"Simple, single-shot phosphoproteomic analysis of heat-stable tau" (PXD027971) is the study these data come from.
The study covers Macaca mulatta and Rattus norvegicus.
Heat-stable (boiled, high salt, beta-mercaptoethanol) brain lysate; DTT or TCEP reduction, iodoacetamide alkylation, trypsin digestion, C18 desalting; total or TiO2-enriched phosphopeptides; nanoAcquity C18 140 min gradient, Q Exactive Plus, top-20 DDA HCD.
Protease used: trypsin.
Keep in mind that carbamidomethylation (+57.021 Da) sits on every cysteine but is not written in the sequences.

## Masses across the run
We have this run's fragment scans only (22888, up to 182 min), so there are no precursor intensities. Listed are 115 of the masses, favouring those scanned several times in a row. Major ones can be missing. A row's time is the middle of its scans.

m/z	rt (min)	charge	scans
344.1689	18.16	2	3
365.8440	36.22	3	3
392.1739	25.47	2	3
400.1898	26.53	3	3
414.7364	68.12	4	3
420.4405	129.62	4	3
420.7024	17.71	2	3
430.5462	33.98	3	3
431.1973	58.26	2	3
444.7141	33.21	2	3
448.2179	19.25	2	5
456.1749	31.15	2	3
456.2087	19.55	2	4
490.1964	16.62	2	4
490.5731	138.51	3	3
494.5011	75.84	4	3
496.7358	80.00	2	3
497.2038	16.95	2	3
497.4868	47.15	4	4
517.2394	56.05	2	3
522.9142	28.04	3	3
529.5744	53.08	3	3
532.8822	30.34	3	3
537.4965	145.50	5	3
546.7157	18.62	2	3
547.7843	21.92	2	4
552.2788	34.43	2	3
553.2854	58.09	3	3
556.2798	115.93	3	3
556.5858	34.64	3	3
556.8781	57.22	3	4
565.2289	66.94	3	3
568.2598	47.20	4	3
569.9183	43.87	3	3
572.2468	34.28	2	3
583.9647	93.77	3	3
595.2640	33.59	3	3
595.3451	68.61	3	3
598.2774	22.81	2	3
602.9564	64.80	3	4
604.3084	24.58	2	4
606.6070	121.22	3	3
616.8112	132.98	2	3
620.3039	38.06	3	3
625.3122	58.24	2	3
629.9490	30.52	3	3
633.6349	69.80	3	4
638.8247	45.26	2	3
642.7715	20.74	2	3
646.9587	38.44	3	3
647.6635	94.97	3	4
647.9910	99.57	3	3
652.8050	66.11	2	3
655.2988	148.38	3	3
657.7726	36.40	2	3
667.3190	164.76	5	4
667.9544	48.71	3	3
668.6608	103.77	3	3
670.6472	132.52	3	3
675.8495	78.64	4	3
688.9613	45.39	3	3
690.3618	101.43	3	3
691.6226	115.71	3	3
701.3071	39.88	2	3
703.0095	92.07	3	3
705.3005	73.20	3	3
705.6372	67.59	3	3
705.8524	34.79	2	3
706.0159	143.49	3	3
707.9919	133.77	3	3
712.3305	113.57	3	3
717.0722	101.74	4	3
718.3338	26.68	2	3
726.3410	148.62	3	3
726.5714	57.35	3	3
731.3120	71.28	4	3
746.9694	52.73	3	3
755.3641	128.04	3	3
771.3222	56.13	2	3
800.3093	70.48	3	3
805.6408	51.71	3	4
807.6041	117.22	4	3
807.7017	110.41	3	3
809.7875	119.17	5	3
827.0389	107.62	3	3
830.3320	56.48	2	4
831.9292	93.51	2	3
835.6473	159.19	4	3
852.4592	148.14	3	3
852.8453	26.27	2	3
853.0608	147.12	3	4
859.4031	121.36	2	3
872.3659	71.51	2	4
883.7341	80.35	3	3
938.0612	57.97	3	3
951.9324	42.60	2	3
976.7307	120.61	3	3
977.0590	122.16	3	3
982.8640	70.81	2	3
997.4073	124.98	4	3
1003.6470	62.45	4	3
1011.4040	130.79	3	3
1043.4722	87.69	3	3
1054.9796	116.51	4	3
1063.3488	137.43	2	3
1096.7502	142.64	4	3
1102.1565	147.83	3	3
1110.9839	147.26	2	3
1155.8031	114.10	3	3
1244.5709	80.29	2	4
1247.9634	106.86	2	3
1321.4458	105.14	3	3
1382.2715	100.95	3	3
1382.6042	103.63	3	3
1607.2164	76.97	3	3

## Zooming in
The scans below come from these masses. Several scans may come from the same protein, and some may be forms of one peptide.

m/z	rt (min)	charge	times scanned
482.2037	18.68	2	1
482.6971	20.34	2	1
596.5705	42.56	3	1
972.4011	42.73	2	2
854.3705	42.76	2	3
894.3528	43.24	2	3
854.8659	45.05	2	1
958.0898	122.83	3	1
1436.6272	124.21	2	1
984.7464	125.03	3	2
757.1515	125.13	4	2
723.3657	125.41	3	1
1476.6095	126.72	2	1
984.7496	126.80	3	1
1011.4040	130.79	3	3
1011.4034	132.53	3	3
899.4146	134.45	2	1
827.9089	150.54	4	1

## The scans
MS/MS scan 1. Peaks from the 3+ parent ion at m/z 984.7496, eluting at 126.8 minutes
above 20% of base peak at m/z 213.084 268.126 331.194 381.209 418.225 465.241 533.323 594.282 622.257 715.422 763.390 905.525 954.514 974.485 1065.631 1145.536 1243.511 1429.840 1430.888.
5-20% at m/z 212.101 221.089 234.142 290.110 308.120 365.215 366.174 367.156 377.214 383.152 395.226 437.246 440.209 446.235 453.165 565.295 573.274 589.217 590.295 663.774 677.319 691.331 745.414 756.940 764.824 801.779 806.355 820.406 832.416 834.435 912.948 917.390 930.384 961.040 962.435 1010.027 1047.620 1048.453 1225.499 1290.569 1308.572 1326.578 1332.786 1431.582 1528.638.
Leading candidate: GYSYFTGSS[Phospho]PPLSPSTPSES[Phospho]PTFSPSK
Confidence in the match: 55%
Runners-up: GYSYFTGS[Phospho]SPPLSPSTPSES[Phospho]PTFSPSK, 15%; GYSYFT[Phospho]GSSPPLSPSTPSES[Phospho]PTFSPSK, 10%; GYSYFTGSSPPLS[Phospho]PSTPSES[Phospho]PTFSPSK, 5%
Protein: Protein bassoon (Bsn, O88778, Rattus norvegicus)
Ions assigned (top candidate): {"b2": 221.089, "y2": 234.142, "b3-H2O": 290.110, "b3": 308.120, "y3": 331.194, "internal-PPLS": 395.226, "y4": 418.225, "y5": 565.295, "y11-H3PO4 2+": 573.274, "y11 2+": 622.257, "y12-H2O 2+": 663.774, "y7": 763.390, "y14 2+": 764.824, "y8-H3PO4": 832.416, "y18-H3PO4 2+": 912.948, "y8": 930.384, "y11-H3PO4": 1145.536, "y11-H2O": 1225.499, "y11": 1243.511, "b13-H3PO4": 1326.578, "y13": 1431.582, "y14": 1528.638}

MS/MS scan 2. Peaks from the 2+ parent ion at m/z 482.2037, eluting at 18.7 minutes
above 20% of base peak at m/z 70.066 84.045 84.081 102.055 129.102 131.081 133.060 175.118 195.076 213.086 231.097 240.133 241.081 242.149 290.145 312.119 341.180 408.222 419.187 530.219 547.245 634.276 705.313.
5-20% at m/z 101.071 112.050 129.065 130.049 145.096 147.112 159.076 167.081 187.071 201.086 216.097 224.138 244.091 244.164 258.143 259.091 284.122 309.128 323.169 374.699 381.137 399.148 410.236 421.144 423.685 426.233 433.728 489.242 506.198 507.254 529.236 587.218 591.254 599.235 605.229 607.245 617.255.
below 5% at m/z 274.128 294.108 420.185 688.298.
Leading candidate: EEASQEDR
Confidence in the match: 99%
Runners-up: none
Protein: Protein bassoon (Bsn, O88778, Rattus norvegicus)
Ions assigned: {"immonium E-H2O": 84.045, "immonium Q": 101.071, "a1": 102.055, "internal-AS-CO": 131.081, "internal-AS": 159.076, "y1": 175.118, "internal-EA": 201.086, "internal-SQ": 216.097, "a2": 231.097, "b2-H2O": 241.081, "b2": 259.091, "y4 2+": 274.128, "y2": 290.145, "y5-NH3 2+": 309.128, "b3-H2O": 312.119, "b4-H2O": 399.148, "y3": 419.187, "y4-H2O": 529.236, "y4-NH3": 530.219, "y4": 547.245, "y5-NH3": 617.255, "y5": 634.276, "y6": 705.313}

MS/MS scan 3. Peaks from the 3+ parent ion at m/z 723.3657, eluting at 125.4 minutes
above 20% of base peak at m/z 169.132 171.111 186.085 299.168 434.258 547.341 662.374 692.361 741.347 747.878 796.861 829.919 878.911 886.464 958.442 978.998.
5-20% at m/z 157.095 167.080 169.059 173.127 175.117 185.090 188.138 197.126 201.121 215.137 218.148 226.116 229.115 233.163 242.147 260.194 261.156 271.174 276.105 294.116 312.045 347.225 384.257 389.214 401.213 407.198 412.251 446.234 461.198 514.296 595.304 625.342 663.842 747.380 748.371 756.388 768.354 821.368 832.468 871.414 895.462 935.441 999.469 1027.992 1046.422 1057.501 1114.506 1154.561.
Leading candidate: IGQLFQGPGRDS[Phospho]AVDLSSLK
Confidence in the match: 99%
Runners-up: none
Protein: Protein bassoon (Bsn, O88778, Rattus norvegicus)
Ions assigned: {"b2": 171.111, "internal-LS-CO": 173.127, "internal-GQ": 186.085, "internal-LS": 201.121, "internal-DL": 229.115, "internal-LF-CO": 233.163, "internal-QL": 242.147, "y2": 260.194, "internal-LF": 261.156, "a3": 271.174, "b3": 299.168, "y3": 347.225, "a4": 384.257, "internal-QLF": 389.214, "b4": 412.251, "y4": 434.258, "internal-GQLF": 446.234, "y5": 547.341, "y6": 662.374, "y13-H3PO4 2+": 663.842, "y14-H3PO4 2+": 692.361, "y14 2+": 741.347, "y15-H3PO4 2+": 756.388, "y15-NH3 2+": 796.861, "y16-H3PO4 2+": 829.919, "y8": 832.468, "y16 2+": 878.911, "y17-H3PO4 2+": 886.464, "y17 2+": 935.441, "y19-H3PO4 2+": 978.998, "y9": 999.469, "y19 2+": 1027.992, "y10": 1114.506}

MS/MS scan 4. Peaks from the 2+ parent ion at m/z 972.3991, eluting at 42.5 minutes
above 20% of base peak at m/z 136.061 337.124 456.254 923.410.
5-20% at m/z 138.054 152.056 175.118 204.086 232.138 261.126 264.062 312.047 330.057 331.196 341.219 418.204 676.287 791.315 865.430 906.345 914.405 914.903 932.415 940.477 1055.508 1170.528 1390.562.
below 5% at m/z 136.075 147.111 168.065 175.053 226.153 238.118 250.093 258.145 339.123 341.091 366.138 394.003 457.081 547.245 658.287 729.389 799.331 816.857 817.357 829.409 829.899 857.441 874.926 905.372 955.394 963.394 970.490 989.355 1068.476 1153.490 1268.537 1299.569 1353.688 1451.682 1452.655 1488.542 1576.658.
Leading candidate: RIADSSVQT[Phospho]DDEEGEGR
Confidence in the match: 98%
Runners-up: none
Protein: Protein bassoon (Bsn, O88778, Rattus norvegicus)
Ions assigned: {"y1": 175.118, "y2": 232.138, "y4": 418.204, "b4": 456.254, "y5": 547.245, "y6-H2O": 658.287, "y6": 676.287, "b7": 729.389, "y7": 791.315, "b8": 857.441, "y8": 906.345, "precursor-H3PO4 2+": 923.410, "b9-H3PO4": 940.477, "precursor-H2O 2+": 963.394, "b10-H3PO4": 1055.508, "b10": 1153.490, "b11-H3PO4": 1170.528, "b12-H3PO4": 1299.569, "y13-H3PO4": 1390.562, "y13": 1488.542}

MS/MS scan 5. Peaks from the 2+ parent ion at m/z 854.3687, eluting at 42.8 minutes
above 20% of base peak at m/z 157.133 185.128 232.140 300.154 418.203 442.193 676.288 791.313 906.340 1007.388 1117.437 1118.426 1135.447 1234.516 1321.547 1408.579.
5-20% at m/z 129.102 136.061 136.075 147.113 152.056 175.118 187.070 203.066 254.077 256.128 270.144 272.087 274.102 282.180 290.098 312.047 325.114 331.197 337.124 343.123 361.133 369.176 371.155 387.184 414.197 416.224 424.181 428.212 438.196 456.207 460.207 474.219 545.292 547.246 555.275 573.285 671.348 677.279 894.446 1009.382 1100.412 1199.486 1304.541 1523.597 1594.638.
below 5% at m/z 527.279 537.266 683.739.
Relative to scan 4, the neutral mass is about 236.06 Da lighter. Shared peaks include that scan's y1, y2, y4, y5, y6, y7 and y8.
Leading candidate: IADSSVQTDDEEGEGR
Confidence in the match: 99%
Runners-up: none
Protein: Protein bassoon (Bsn, O88778, Rattus norvegicus)
Ions assigned: {"a2": 157.133, "y1": 175.118, "b2": 185.128, "internal-AD": 187.070, "internal-DS": 203.066, "y2": 232.140, "internal-DSS-H2O": 272.087, "internal-ADS": 274.102, "internal-DSS": 290.098, "b3": 300.154, "internal-ADSS": 361.133, "b4-H2O": 369.176, "b4": 387.184, "y4": 418.203, "b5-H2O": 456.207, "b5": 474.219, "a6": 545.292, "y5": 547.246, "b6-H2O": 555.275, "b6": 573.285, "y6": 676.288, "y7": 791.313, "y8": 906.340, "y9": 1007.388, "y10-H2O": 1117.437, "y10-NH3": 1118.426, "y10": 1135.447, "y11": 1234.516, "y12": 1321.547, "y13": 1408.579, "y14": 1523.597, "y15": 1594.638}

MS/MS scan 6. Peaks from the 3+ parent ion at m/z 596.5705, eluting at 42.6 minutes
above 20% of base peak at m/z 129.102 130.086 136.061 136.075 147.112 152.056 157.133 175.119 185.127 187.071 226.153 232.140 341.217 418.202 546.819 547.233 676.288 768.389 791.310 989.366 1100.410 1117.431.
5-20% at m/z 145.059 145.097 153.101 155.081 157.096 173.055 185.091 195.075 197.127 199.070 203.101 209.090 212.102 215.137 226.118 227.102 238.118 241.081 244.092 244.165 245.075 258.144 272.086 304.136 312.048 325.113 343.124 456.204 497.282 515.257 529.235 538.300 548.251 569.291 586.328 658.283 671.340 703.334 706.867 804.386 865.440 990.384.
Compared with scan 5, this peptide measures about 79.97 Da heavier. The peaks in common include scan 5's b2, y1, y2, y4, y6 and y7.
Leading candidate: IADSSVQT[Phospho]DDEEGEGR
Confidence in the match: 80%
Runners-up: IADSS[Phospho]VQTDDEEGEGR, 10%; IADS[Phospho]SVQTDDEEGEGR, 10%
Protein: Protein bassoon (Bsn, O88778, Rattus norvegicus)
Ions assigned (top candidate): {"a2": 157.133, "y1": 175.119, "b2": 185.127, "y2": 232.140, "internal-GEG": 244.092, "y4": 418.202, "b5-H2O": 456.204, "y5-H2O": 529.235, "y6": 676.288, "y7": 791.310, "y10-H3PO4": 1117.431}

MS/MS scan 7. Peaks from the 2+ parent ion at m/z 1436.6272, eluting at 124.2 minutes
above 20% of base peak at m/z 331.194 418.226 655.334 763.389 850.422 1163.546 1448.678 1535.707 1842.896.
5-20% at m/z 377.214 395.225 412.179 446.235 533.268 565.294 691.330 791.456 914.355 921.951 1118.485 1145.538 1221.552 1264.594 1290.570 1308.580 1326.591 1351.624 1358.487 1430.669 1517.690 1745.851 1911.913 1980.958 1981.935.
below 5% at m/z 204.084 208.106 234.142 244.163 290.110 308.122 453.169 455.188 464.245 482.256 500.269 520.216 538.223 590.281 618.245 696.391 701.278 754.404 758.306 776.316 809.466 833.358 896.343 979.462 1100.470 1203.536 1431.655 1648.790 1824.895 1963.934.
Leading candidate: GYSYFTGSS[Phospho]PPLSPSTPSESPTFSPSK
Confidence in the match: 80%
Runners-up: GYSYFTGS[Phospho]SPPLSPSTPSESPTFSPSK, 5%
Protein: Protein bassoon (Bsn, O88778, Rattus norvegicus)
Ions assigned (top candidate): {"y2": 234.142, "b3-H2O": 290.110, "b3": 308.122, "y3": 331.194, "internal-PPLS": 395.225, "y4": 418.226, "b4-H2O": 453.169, "internal-PLSPS": 482.256, "y5": 565.294, "b5": 618.245, "b7-H2O": 758.306, "y7": 763.389, "b7": 776.316, "y8": 850.422, "y18 2+": 921.951, "y9": 979.462, "y11-H2O": 1145.538, "y11": 1163.546, "y12": 1264.594, "y13": 1351.624, "y14-H2O": 1430.669, "y14-NH3": 1431.655, "y14": 1448.678, "y15-H2O": 1517.690, "y15": 1535.707, "y16": 1648.790, "y17": 1745.851, "y18-H2O": 1824.895, "y18": 1842.896, "y19-H3PO4": 1911.913}

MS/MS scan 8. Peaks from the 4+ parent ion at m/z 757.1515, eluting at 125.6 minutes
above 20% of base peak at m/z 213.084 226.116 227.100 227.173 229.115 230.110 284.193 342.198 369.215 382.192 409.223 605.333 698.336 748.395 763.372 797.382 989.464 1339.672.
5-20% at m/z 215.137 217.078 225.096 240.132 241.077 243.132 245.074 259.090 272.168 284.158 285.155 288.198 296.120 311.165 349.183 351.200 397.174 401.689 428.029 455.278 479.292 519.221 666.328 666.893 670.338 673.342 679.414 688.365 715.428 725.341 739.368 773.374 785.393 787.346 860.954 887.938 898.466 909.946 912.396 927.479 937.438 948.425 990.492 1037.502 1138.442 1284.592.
Leading candidate: DILITQMGTAQSVSLKPGPVPEPGAEPHR
Confidence in the match: 90%
Runners-up: none
Protein: Protein bassoon (Bsn, O88778, Rattus norvegicus)
Ions assigned: {"internal-PGA": 226.116, "b2": 229.115, "internal-GTA": 230.110, "b3": 342.198, "internal-PGPV": 351.200, "y7 2+": 382.192, "y3": 409.223, "b4": 455.278, "y6": 666.328, "y13 2+": 670.338, "y7": 763.372, "y18 2+": 927.479, "y9": 989.464, "y13": 1339.672}

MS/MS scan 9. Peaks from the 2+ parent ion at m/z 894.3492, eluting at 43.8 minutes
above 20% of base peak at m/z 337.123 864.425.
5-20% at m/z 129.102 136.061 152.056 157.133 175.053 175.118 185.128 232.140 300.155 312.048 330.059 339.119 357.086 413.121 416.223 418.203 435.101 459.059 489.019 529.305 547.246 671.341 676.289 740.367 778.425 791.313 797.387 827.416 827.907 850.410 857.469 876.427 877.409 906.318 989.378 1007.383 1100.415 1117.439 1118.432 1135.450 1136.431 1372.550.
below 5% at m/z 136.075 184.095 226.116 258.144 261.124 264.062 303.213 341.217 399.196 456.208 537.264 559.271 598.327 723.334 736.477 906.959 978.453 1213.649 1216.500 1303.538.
Compared with scan 5, this peptide measures about 79.96 Da heavier. The peaks in common include scan 5's y1, y2, y4, y5, y6, y7, y9 and y10.
Leading candidate: IADSS[Phospho]VQTDDEEGEGR
Confidence in the match: 80%
Runners-up: IADS[Phospho]SVQTDDEEGEGR, 20%
Protein: Protein bassoon (Bsn, O88778, Rattus norvegicus)
Ions assigned (top candidate): {"a2": 157.133, "y1": 175.118, "b2": 185.128, "y2": 232.140, "b3": 300.155, "y4": 418.203, "b5-H3PO4": 456.208, "y5": 547.246, "y6": 676.289, "y7": 791.313, "y9-H2O": 989.378, "y9": 1007.383, "y10-H2O": 1117.439, "y10": 1135.450, "y11-H2O": 1216.500, "y12-H3PO4": 1303.538}

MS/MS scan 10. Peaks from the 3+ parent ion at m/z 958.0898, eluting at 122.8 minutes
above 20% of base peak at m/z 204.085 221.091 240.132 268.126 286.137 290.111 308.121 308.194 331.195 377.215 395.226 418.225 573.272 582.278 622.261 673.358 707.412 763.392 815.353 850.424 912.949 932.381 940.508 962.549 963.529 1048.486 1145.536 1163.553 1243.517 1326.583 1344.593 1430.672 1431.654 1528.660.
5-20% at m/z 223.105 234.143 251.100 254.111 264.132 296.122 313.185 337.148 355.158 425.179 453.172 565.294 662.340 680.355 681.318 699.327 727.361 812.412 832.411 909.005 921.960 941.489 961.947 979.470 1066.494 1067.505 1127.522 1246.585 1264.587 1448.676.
Leading candidate: GYSYFTGSSPPLSPSTPS[Phospho]ESPTFSPSK
Confidence in the match: 60%
Runners-up: GYSYFTGSSPPLS[Phospho]PSTPSESPTFSPSK, 25%; GYSYFTGSSPPLSPSTPSES[Phospho]PTFSPSK, 5%
Protein: Protein bassoon (Bsn, O88778, Rattus norvegicus)
Ions assigned (top candidate): {"b2": 221.091, "internal-YS-CO": 223.105, "y2": 234.143, "internal-YS": 251.100, "internal-PST-H2O": 268.126, "internal-PST": 286.137, "b3-H2O": 290.111, "b3": 308.121, "internal-PPL": 308.194, "y3-H2O": 313.185, "y3": 331.195, "internal-SPPL": 395.226, "y4": 418.225, "b4-H2O": 453.172, "y5": 565.294, "y11-H3PO4 2+": 573.272, "y11 2+": 622.261, "y7": 763.392, "y8-H2O": 832.411, "y8": 850.424, "y18-H3PO4 2+": 912.949, "y9": 979.470, "y10-H3PO4": 1048.486, "y11-H3PO4": 1145.536, "y11": 1243.517, "y12-H3PO4": 1246.585, "y25 2+": 1326.583, "b13": 1344.593, "y14-H3PO4": 1430.672}

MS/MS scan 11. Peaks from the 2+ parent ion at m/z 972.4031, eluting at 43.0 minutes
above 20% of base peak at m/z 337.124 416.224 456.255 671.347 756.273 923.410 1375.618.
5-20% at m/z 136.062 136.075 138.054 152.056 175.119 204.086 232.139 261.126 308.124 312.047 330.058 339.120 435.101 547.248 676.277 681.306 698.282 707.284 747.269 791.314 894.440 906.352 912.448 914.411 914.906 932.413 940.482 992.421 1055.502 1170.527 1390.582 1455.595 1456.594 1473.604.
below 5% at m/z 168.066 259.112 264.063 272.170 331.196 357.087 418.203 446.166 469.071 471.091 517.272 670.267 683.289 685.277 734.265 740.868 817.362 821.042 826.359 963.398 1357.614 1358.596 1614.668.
The same precursor as scan 4. The peaks in common include that scan's b4, y1, y2, y4, y5, y6, y7 and y8.
Leading candidate: RIADSSVQT[Phospho]DDEEGEGR
Confidence in the match: 55%
Runners-up: RIADSS[Phospho]VQTDDEEGEGR, 25%; RIADS[Phospho]SVQTDDEEGEGR, 20%
Protein: Protein bassoon (Bsn, O88778, Rattus norvegicus)
Ions assigned (top candidate): {"y1": 175.119, "y2": 232.139, "y4": 418.203, "b4": 456.255, "y5": 547.248, "y6": 676.277, "y7": 791.314, "y8": 906.352, "precursor-H3PO4 2+": 923.410, "b9-H3PO4": 940.482, "precursor-H2O 2+": 963.398, "b10-H3PO4": 1055.502, "b11-H3PO4": 1170.527, "y13-H3PO4": 1390.582, "b15-H3PO4": 1614.668}

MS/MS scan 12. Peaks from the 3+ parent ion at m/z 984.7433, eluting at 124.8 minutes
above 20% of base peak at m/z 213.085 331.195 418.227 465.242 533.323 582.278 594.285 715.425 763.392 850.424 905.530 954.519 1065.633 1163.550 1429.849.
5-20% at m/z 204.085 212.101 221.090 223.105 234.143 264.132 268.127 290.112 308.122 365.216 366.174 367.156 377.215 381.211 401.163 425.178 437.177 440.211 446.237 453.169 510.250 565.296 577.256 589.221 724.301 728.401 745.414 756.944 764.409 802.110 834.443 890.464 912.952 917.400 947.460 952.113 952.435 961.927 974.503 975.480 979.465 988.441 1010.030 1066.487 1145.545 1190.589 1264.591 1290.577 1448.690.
Leading candidate: GYSYFTGSS[Phospho]PPLS[Phospho]PSTPSESPTFSPSK
Confidence in the match: 60%
Runners-up: GYSYFT[Phospho]GSSPPLS[Phospho]PSTPSESPTFSPSK, 15%; GYSYFTGS[Phospho]SPPLS[Phospho]PSTPSESPTFSPSK, 15%
Protein: Protein bassoon (Bsn, O88778, Rattus norvegicus)
Ions assigned (top candidate): {"b2": 221.090, "y2": 234.143, "b3-H2O": 290.112, "b3": 308.122, "y3": 331.195, "internal-PSES": 401.163, "y4": 418.227, "b4-H2O": 453.169, "y5": 565.296, "y11 2+": 582.278, "y7": 763.392, "y8": 850.424, "y18-H3PO4 2+": 912.952, "y18 2+": 961.927, "y9": 979.465, "y10": 1066.487, "y11-H2O": 1145.545, "y11": 1163.550, "y12": 1264.591, "y14": 1448.690}

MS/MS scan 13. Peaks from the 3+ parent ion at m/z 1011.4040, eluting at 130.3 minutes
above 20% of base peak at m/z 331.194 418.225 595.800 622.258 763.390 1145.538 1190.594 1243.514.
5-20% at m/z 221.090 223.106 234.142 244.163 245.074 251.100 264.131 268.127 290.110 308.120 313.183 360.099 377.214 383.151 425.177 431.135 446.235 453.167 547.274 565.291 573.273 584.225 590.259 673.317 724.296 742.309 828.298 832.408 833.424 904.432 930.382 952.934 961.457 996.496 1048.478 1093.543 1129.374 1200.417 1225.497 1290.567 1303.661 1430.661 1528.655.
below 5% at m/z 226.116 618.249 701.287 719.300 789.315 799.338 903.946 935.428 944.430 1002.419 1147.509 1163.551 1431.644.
Leading candidate: GYSYFTGSS[Phospho]PPLS[Phospho]PSTPSES[Phospho]PTFSPSK
Confidence in the match: 80%
Runners-up: GYSYFTGS[Phospho]SPPLS[Phospho]PSTPSES[Phospho]PTFSPSK, 15%
Protein: Protein bassoon (Bsn, O88778, Rattus norvegicus)
Ions assigned (top candidate): {"b2": 221.090, "internal-YS-CO": 223.106, "y2": 234.142, "internal-YS": 251.100, "b3-H2O": 290.110, "b3": 308.120, "y3-H2O": 313.183, "y3": 331.194, "y4": 418.225, "b4-H2O": 453.167, "y5": 565.291, "y11-H3PO4 2+": 573.273, "b5": 618.249, "y11 2+": 622.258, "b6-H2O": 701.287, "b6": 719.300, "y7": 763.390, "y15-H3PO4 2+": 799.338, "y8-H3PO4": 832.408, "y8": 930.382, "y18-H3PO4 2+": 952.934, "y9-H3PO4": 961.457, "y10-H3PO4": 1048.478, "y11-H3PO4": 1145.538, "y11-H2O": 1225.497, "y11": 1243.514, "y14-H3PO4": 1430.661}

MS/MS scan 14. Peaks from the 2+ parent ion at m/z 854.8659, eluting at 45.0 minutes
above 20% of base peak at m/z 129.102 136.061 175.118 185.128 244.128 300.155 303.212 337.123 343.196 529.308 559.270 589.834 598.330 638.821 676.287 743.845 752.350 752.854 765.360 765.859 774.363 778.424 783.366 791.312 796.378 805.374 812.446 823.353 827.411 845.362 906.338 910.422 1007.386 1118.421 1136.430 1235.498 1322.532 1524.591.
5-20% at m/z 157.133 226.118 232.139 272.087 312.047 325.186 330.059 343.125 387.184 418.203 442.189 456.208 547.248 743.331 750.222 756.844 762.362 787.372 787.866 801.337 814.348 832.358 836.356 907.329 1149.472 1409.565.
Against scan 5, this peptide measures about 0.99 Da heavier. Shared peaks include scan 5's y1, y2, y4, y5, y6, y7, y8 and y9. Shifted by that mass: scan 5's y10 to 1136.430, y11 to 1235.498, y12 to 1322.532, y13 to 1409.565, y14 to 1524.591.
Leading candidate: IADSSVQ[Deamidated]TDDEEGEGR
Confidence in the match: 99%
Runners-up: none
Protein: Protein bassoon (Bsn, O88778, Rattus norvegicus)
Ions assigned: {"a2": 157.133, "y1": 175.118, "b2": 185.128, "y2": 232.139, "b3": 300.155, "b4": 387.184, "y4": 418.203, "b5-H2O": 456.208, "y5": 547.248, "y6": 676.287, "y7": 791.312, "y8": 906.338, "y9": 1007.386, "y10-H2O": 1118.421, "y10": 1136.430, "y11": 1235.498, "y12": 1322.532, "y13": 1409.565, "y14": 1524.591}

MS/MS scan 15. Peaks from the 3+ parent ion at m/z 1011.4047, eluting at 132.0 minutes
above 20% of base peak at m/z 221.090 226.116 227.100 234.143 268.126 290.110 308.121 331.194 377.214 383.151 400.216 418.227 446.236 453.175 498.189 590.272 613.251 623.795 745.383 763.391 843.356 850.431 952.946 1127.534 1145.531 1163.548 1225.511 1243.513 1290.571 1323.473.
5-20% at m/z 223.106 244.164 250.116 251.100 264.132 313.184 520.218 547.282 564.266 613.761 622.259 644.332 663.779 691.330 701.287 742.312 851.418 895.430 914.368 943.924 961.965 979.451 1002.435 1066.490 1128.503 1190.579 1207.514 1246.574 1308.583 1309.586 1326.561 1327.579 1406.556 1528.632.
Leading candidate: GYSYFTGS[Phospho]SPPLS[Phospho]PST[Phospho]PSESPTFSPSK
Confidence in the match: 55%
Runners-up: GYSYFTGSS[Phospho]PPLS[Phospho]PS[Phospho]TPSESPTFSPSK, 10%; GYSYFTGSSPPLS[Phospho]PS[Phospho]T[Phospho]PSESPTFSPSK, 5%
Protein: Protein bassoon (Bsn, O88778, Rattus norvegicus), if the peptide is right
Ions assigned (top candidate): {"b2": 221.090, "internal-YS-CO": 223.106, "y2": 234.143, "internal-YS": 251.100, "b3-H2O": 290.110, "b3": 308.121, "y3-H2O": 313.184, "y3": 331.194, "y4-H2O": 400.216, "y4": 418.227, "b4-H2O": 453.175, "y5-H2O": 547.282, "y12-H3PO4 2+": 623.795, "y12-H2O 2+": 663.779, "b6-H2O": 701.287, "y7-H2O": 745.383, "y7": 763.391, "y10": 1066.490, "y11-H2O": 1145.531, "y11": 1163.548, "y12-H3PO4": 1246.574, "y25 2+": 1406.556, "y14": 1528.632}

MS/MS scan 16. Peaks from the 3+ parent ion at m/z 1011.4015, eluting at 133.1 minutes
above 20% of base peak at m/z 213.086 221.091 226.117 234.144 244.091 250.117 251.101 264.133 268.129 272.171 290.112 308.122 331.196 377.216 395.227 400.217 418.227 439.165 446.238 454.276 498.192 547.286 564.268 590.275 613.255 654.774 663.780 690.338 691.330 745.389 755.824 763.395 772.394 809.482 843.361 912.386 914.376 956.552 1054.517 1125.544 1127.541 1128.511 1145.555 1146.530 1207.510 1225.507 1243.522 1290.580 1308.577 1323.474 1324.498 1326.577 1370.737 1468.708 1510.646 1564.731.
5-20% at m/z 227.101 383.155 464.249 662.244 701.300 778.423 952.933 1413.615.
Leading candidate: GYSYFT[Phospho]GSSPPLSPSTPS[Phospho]ESPTFS[Phospho]PSK
Confidence in the match: 55%
Runners-up: GYSYFT[Phospho]GSSPPLSPSTPSES[Phospho]PT[Phospho]FSPSK, 25%; GYSYFTGSS[Phospho]PPLSPSTPS[Phospho]ESPT[Phospho]FSPSK, 10%
Protein: Protein bassoon (Bsn, O88778, Rattus norvegicus)
Ions assigned (top candidate): {"b2": 221.091, "y2": 234.144, "b3-H2O": 290.112, "b3": 308.122, "y3": 331.196, "internal-SPPL": 395.227, "y4-H3PO4": 400.217, "y4": 498.192, "y5-H3PO4": 547.286, "y11-H3PO4 2+": 613.255, "y11 2+": 662.244, "y12-H3PO4 2+": 663.780, "y7-H3PO4": 745.389, "y14-H3PO4 2+": 755.824, "y7": 843.361, "y8-H2O": 912.386, "y18-H3PO4 2+": 952.933, "y11-H3PO4": 1225.507, "y11": 1323.474, "y14-H3PO4": 1510.646}

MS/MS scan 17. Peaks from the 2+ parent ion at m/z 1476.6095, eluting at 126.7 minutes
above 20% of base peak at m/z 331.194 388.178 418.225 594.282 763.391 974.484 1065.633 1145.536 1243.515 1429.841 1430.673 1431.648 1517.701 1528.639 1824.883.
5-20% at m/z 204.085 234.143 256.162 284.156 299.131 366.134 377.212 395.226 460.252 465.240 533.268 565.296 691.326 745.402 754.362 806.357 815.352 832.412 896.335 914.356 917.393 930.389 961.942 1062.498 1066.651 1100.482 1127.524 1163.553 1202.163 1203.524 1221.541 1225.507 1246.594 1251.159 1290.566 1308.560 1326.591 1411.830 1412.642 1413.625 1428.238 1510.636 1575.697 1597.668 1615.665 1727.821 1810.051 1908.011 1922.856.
Leading candidate: GYSYFTGSS[Phospho]PPLSPSTPSES[Phospho]PTFSPSK
Confidence in the match: 35%
Runners-up: GYS[Phospho]YFTGSSPPLSPSTPSES[Phospho]PTFSPSK, 30%; GYSYFTGS[Phospho]SPPLSPSTPSES[Phospho]PTFSPSK, 10%; GYSYFT[Phospho]GSSPPLSPSTPSES[Phospho]PTFSPSK, 10%
Protein: Protein bassoon (Bsn, O88778, Rattus norvegicus)
Ions assigned (top candidate): {"y2": 234.143, "y3": 331.194, "internal-PPLS": 395.226, "y4": 418.225, "y5": 565.296, "y7": 763.391, "y8-H3PO4": 832.412, "y8": 930.389, "y18 2+": 961.942, "y11-H3PO4": 1145.536, "y11-H2O": 1225.507, "y11": 1243.515, "y12-H3PO4": 1246.594, "b13-H3PO4": 1326.591, "y14-H3PO4": 1430.673, "y14-H2O": 1510.636, "y15-H3PO4": 1517.701, "y14": 1528.639, "y15-H2O": 1597.668, "y15": 1615.665, "y17-H3PO4": 1727.821, "y18-H3PO4": 1824.883, "y18": 1922.856}

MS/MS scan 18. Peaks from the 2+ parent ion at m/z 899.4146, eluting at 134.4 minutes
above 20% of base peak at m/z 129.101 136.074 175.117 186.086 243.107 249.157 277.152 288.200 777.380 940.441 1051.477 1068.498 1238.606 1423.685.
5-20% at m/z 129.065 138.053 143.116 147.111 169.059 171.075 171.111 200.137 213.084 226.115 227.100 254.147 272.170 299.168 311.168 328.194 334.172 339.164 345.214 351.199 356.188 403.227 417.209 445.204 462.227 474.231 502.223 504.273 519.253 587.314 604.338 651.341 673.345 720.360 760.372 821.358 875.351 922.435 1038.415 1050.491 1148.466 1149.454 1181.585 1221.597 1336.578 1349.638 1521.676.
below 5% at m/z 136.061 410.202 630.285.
Leading candidate: YLGQGLQYGS[Phospho]FTDLR
Confidence in the match: 99%
Runners-up: none
Protein: Protein bassoon (Bsn, O88778, Rattus norvegicus)
Ions assigned: {"immonium Y": 136.074, "internal-LG-CO": 143.116, "internal-LG": 171.111, "y1": 175.117, "internal-GQ": 186.086, "internal-GQG": 243.107, "a2": 249.157, "b2": 277.152, "y2": 288.200, "internal-LGQ": 299.168, "b3": 334.172, "internal-LGQG": 356.188, "y3": 403.227, "b4-NH3": 445.204, "b4": 462.227, "b5-NH3": 502.223, "y4": 504.273, "b5": 519.253, "y5": 651.341, "y6-H3PO4": 720.360, "y7-H3PO4": 777.380, "y7": 875.351, "y8-H3PO4": 940.441, "y8": 1038.415, "y9-H3PO4": 1068.498, "y9-H2O": 1148.466, "y9-NH3": 1149.454, "y10-H3PO4": 1181.585, "y11-H3PO4": 1238.606, "y11": 1336.578, "y13-H3PO4": 1423.685, "y13": 1521.676}

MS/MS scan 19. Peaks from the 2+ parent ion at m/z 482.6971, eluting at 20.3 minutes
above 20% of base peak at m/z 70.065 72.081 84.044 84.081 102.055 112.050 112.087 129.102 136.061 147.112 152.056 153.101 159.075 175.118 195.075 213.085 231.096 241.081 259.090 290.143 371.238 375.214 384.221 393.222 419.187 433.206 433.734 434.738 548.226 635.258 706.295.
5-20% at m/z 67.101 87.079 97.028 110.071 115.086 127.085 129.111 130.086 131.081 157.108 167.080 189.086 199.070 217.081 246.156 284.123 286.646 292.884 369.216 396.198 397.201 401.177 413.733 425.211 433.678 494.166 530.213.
Relative to scan 2, this peptide measures about 0.99 Da heavier. Recurring here: scan 2's b2, y1, y2 and y3. Shifted by that mass: scan 2's y4 to 548.226, y5 to 635.258, y6 to 706.295.
Leading candidate: EEASQ[Deamidated]EDR
Confidence in the match: 99%
Runners-up: none
Protein: Protein bassoon (Bsn, O88778, Rattus norvegicus)
Ions assigned: {"immonium E-H2O": 84.044, "a1": 102.055, "immonium R-NH3": 112.087, "immonium R": 129.111, "y1-H2O": 157.108, "y1": 175.118, "a2": 231.096, "b2-H2O": 241.081, "b2": 259.090, "y2": 290.143, "y3-H2O": 401.177, "y3": 419.187, "y4-H2O": 530.213, "y4": 548.226, "y5": 635.258, "y6": 706.295}

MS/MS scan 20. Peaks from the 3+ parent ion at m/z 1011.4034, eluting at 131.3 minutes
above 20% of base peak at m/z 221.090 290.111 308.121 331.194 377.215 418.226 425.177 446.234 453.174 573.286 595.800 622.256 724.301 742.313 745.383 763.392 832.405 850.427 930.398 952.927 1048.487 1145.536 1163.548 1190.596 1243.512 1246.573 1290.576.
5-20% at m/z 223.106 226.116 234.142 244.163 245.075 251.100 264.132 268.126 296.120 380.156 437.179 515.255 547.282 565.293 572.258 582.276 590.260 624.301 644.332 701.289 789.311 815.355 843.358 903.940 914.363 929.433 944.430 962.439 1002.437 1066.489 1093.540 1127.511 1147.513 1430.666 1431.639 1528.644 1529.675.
Leading candidate: GYSYFTGS[Phospho]SPPLS[Phospho]PSTPSES[Phospho]PTFSPSK
Confidence in the match: 80%
Runners-up: GYSYFTGS[Phospho]SPPLS[Phospho]PSTPS[Phospho]ESPTFSPSK, 5%; GYSYFTGSS[Phospho]PPLS[Phospho]PS[Phospho]TPSESPTFSPSK, 5%
Protein: Protein bassoon (Bsn, O88778, Rattus norvegicus)
Ions assigned (top candidate): {"b2": 221.090, "internal-YS-CO": 223.106, "y2": 234.142, "internal-YS": 251.100, "b3-H2O": 290.111, "b3": 308.121, "y3": 331.194, "y4": 418.226, "b4-H2O": 453.174, "y5-H2O": 547.282, "y5": 565.293, "y11 2+": 622.256, "b6-H2O": 701.289, "y7-H2O": 745.383, "y7": 763.392, "y8-H3PO4": 832.405, "y18-H3PO4 2+": 952.927, "y10-H3PO4": 1048.487, "y11-H3PO4": 1145.536, "y11": 1243.512, "y12-H3PO4": 1246.573, "y14-H3PO4": 1430.666, "y14": 1528.644}

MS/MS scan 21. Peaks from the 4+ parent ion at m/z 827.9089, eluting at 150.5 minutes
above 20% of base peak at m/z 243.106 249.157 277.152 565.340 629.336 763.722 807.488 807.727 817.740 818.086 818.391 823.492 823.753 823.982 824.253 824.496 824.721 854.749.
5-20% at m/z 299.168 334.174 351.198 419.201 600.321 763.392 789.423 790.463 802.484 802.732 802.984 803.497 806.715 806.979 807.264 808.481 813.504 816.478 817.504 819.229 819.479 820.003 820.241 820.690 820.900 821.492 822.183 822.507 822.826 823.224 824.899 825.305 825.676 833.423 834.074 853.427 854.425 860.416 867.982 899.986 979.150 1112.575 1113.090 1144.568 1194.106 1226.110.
Leading candidate: YLGQGLQYGS[Phospho]FTDLRHPTDLLSHPLPM[Oxidation]R
Confidence in the match: 55%
Runners-up: YLGQGLQYGSFT[Phospho]DLRHPTDLLSHPLPM[Oxidation]R, 20%; YLGQGLQY[Phospho]GSFTDLRHPTDLLSHPLPM[Oxidation]R, 10%
Protein: Protein bassoon (Bsn, O88778, Rattus norvegicus)
Ions assigned (top candidate): {"internal-GQG": 243.106, "a2": 249.157, "b2": 277.152, "internal-LGQ": 299.168, "b3": 334.174, "y3": 419.201, "y5-CH4SO": 565.340, "y15 3+": 600.321, "y5": 629.336, "y7": 853.427, "y15-CH4SO 2+": 867.982, "y15 2+": 899.986, "y20-H3PO4 2+": 1144.568, "y21-H3PO4 2+": 1226.110}

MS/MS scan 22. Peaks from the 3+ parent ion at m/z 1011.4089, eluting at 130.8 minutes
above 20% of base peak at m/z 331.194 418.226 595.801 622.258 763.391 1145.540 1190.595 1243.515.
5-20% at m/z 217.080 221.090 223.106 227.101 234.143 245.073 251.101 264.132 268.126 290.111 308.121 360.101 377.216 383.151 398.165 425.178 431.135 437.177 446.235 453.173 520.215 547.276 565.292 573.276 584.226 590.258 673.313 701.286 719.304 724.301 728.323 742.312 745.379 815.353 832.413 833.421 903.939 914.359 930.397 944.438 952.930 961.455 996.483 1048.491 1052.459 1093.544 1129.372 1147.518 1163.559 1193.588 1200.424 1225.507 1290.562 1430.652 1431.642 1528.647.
Leading candidate: GYSYFTGSS[Phospho]PPLS[Phospho]PSTPSES[Phospho]PTFSPSK
Confidence in the match: 80%
Runners-up: GYSYFTGS[Phospho]SPPLS[Phospho]PSTPSES[Phospho]PTFSPSK, 15%
Protein: Protein bassoon (Bsn, O88778, Rattus norvegicus)
Ions assigned (top candidate): {"internal-SE": 217.080, "b2": 221.090, "internal-YS-CO": 223.106, "y2": 234.143, "internal-YS": 251.101, "b3-H2O": 290.111, "b3": 308.121, "y3": 331.194, "internal-SYF": 398.165, "y4": 418.226, "b4-H2O": 453.173, "y5-H2O": 547.276, "y5": 565.292, "y11-H3PO4 2+": 573.276, "y11 2+": 622.258, "b6-H2O": 701.286, "b6": 719.304, "y7-H2O": 745.379, "y7": 763.391, "y8-H3PO4": 832.413, "y8": 930.397, "y18-H3PO4 2+": 952.930, "y9-H3PO4": 961.455, "y10-H3PO4": 1048.491, "y11-H3PO4": 1145.540, "y11-H2O": 1225.507, "y11": 1243.515, "y14": 1528.647}

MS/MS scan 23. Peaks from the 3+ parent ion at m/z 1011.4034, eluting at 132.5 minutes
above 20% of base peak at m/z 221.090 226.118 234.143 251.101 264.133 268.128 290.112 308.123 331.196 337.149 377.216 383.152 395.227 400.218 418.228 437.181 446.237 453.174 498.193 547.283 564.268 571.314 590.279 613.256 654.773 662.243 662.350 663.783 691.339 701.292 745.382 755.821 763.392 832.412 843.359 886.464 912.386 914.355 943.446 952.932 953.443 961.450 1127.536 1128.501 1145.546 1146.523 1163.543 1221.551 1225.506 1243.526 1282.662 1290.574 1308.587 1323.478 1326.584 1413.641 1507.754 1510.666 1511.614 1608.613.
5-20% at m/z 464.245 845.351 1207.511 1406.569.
Leading candidate: GYSYFTGS[Phospho]SPPLSPSTPS[Phospho]ESPTFS[Phospho]PSK
Confidence in the match: 95%
Runners-up: none
Protein: Protein bassoon (Bsn, O88778, Rattus norvegicus)
Ions assigned: {"b2": 221.090, "y2": 234.143, "internal-YS": 251.101, "b3-H2O": 290.112, "b3": 308.123, "y3": 331.196, "internal-SPPL": 395.227, "y4-H3PO4": 400.218, "b4-H2O": 453.174, "y4": 498.193, "y5-H3PO4": 547.283, "y11-H3PO4 2+": 613.256, "y11 2+": 662.243, "y12-H3PO4 2+": 663.783, "b6-H2O": 701.292, "y7-H3PO4": 745.382, "y14-H3PO4 2+": 755.821, "y8-H3PO4": 832.412, "y7": 843.359, "y8-H2O": 912.386, "y18-H3PO4 2+": 952.932, "y18-H3PO4 2+ isotope": 953.443, "y9-H3PO4": 961.450, "y11-H3PO4": 1225.506, "y11": 1323.478, "b13-H3PO4": 1326.584, "b15-H3PO4": 1510.666, "y14": 1608.613}

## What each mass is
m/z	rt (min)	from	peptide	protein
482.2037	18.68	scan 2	EEASQEDR	Bsn
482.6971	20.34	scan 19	EEASQ[Deamidated]EDR	Bsn
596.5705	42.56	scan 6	IADSSVQT[Phospho]DDEEGEGR (site uncertain)	Bsn
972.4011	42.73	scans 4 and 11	RIADSSVQT[Phospho]DDEEGEGR	Bsn
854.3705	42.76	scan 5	IADSSVQTDDEEGEGR	Bsn
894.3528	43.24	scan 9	IADSS[Phospho]VQTDDEEGEGR (site uncertain)	Bsn
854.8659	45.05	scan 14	IADSSVQ[Deamidated]TDDEEGEGR	Bsn
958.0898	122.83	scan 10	GYSYFTGSSPPLSPSTPS[Phospho]ESPTFSPSK (site uncertain)	Bsn
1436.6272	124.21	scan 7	GYSYFTGSS[Phospho]PPLSPSTPSESPTFSPSK (site uncertain)	Bsn
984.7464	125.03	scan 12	GYSYFTGSS[Phospho]PPLS[Phospho]PSTPSESPTFSPSK (site uncertain)	Bsn
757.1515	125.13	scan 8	DILITQMGTAQSVSLKPGPVPEPGAEPHR	Bsn
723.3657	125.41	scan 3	IGQLFQGPGRDS[Phospho]AVDLSSLK	Bsn
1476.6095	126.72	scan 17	GYSYFTGSS[Phospho]PPLSPSTPSES[Phospho]PTFSPSK (site uncertain)	Bsn
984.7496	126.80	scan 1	GYSYFTGSS[Phospho]PPLSPSTPSES[Phospho]PTFSPSK (site uncertain)	Bsn
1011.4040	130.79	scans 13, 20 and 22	GYSYFTGS[Phospho]SPPLS[Phospho]PSTPSES[Phospho]PTFSPSK (site uncertain)	Bsn
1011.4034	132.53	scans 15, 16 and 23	GYSYFTGS[Phospho]SPPLSPSTPS[Phospho]ESPTFS[Phospho]PSK	Bsn
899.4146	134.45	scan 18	YLGQGLQYGS[Phospho]FTDLR	Bsn
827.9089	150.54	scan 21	YLGQGLQYGS[Phospho]FTDLRHPTDLLSHPLPM[Oxidation]R (site uncertain)	Bsn

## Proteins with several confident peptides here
- Scans 1, 2, 3, 4, 5, 6, 7, 8, 9, 10, 11, 12, 13, 14, 16, 17, 18, 19, 20, 21, 22 and 23: 8 peptides of Protein bassoon (Bsn, O88778, Rattus norvegicus). These scans cover residues 1462-1488, 1808-1836, 1994-2013, 2025-2052, 2351-2358 and 2573-2589 of its 3938 residues. Scan 15 may belong here too.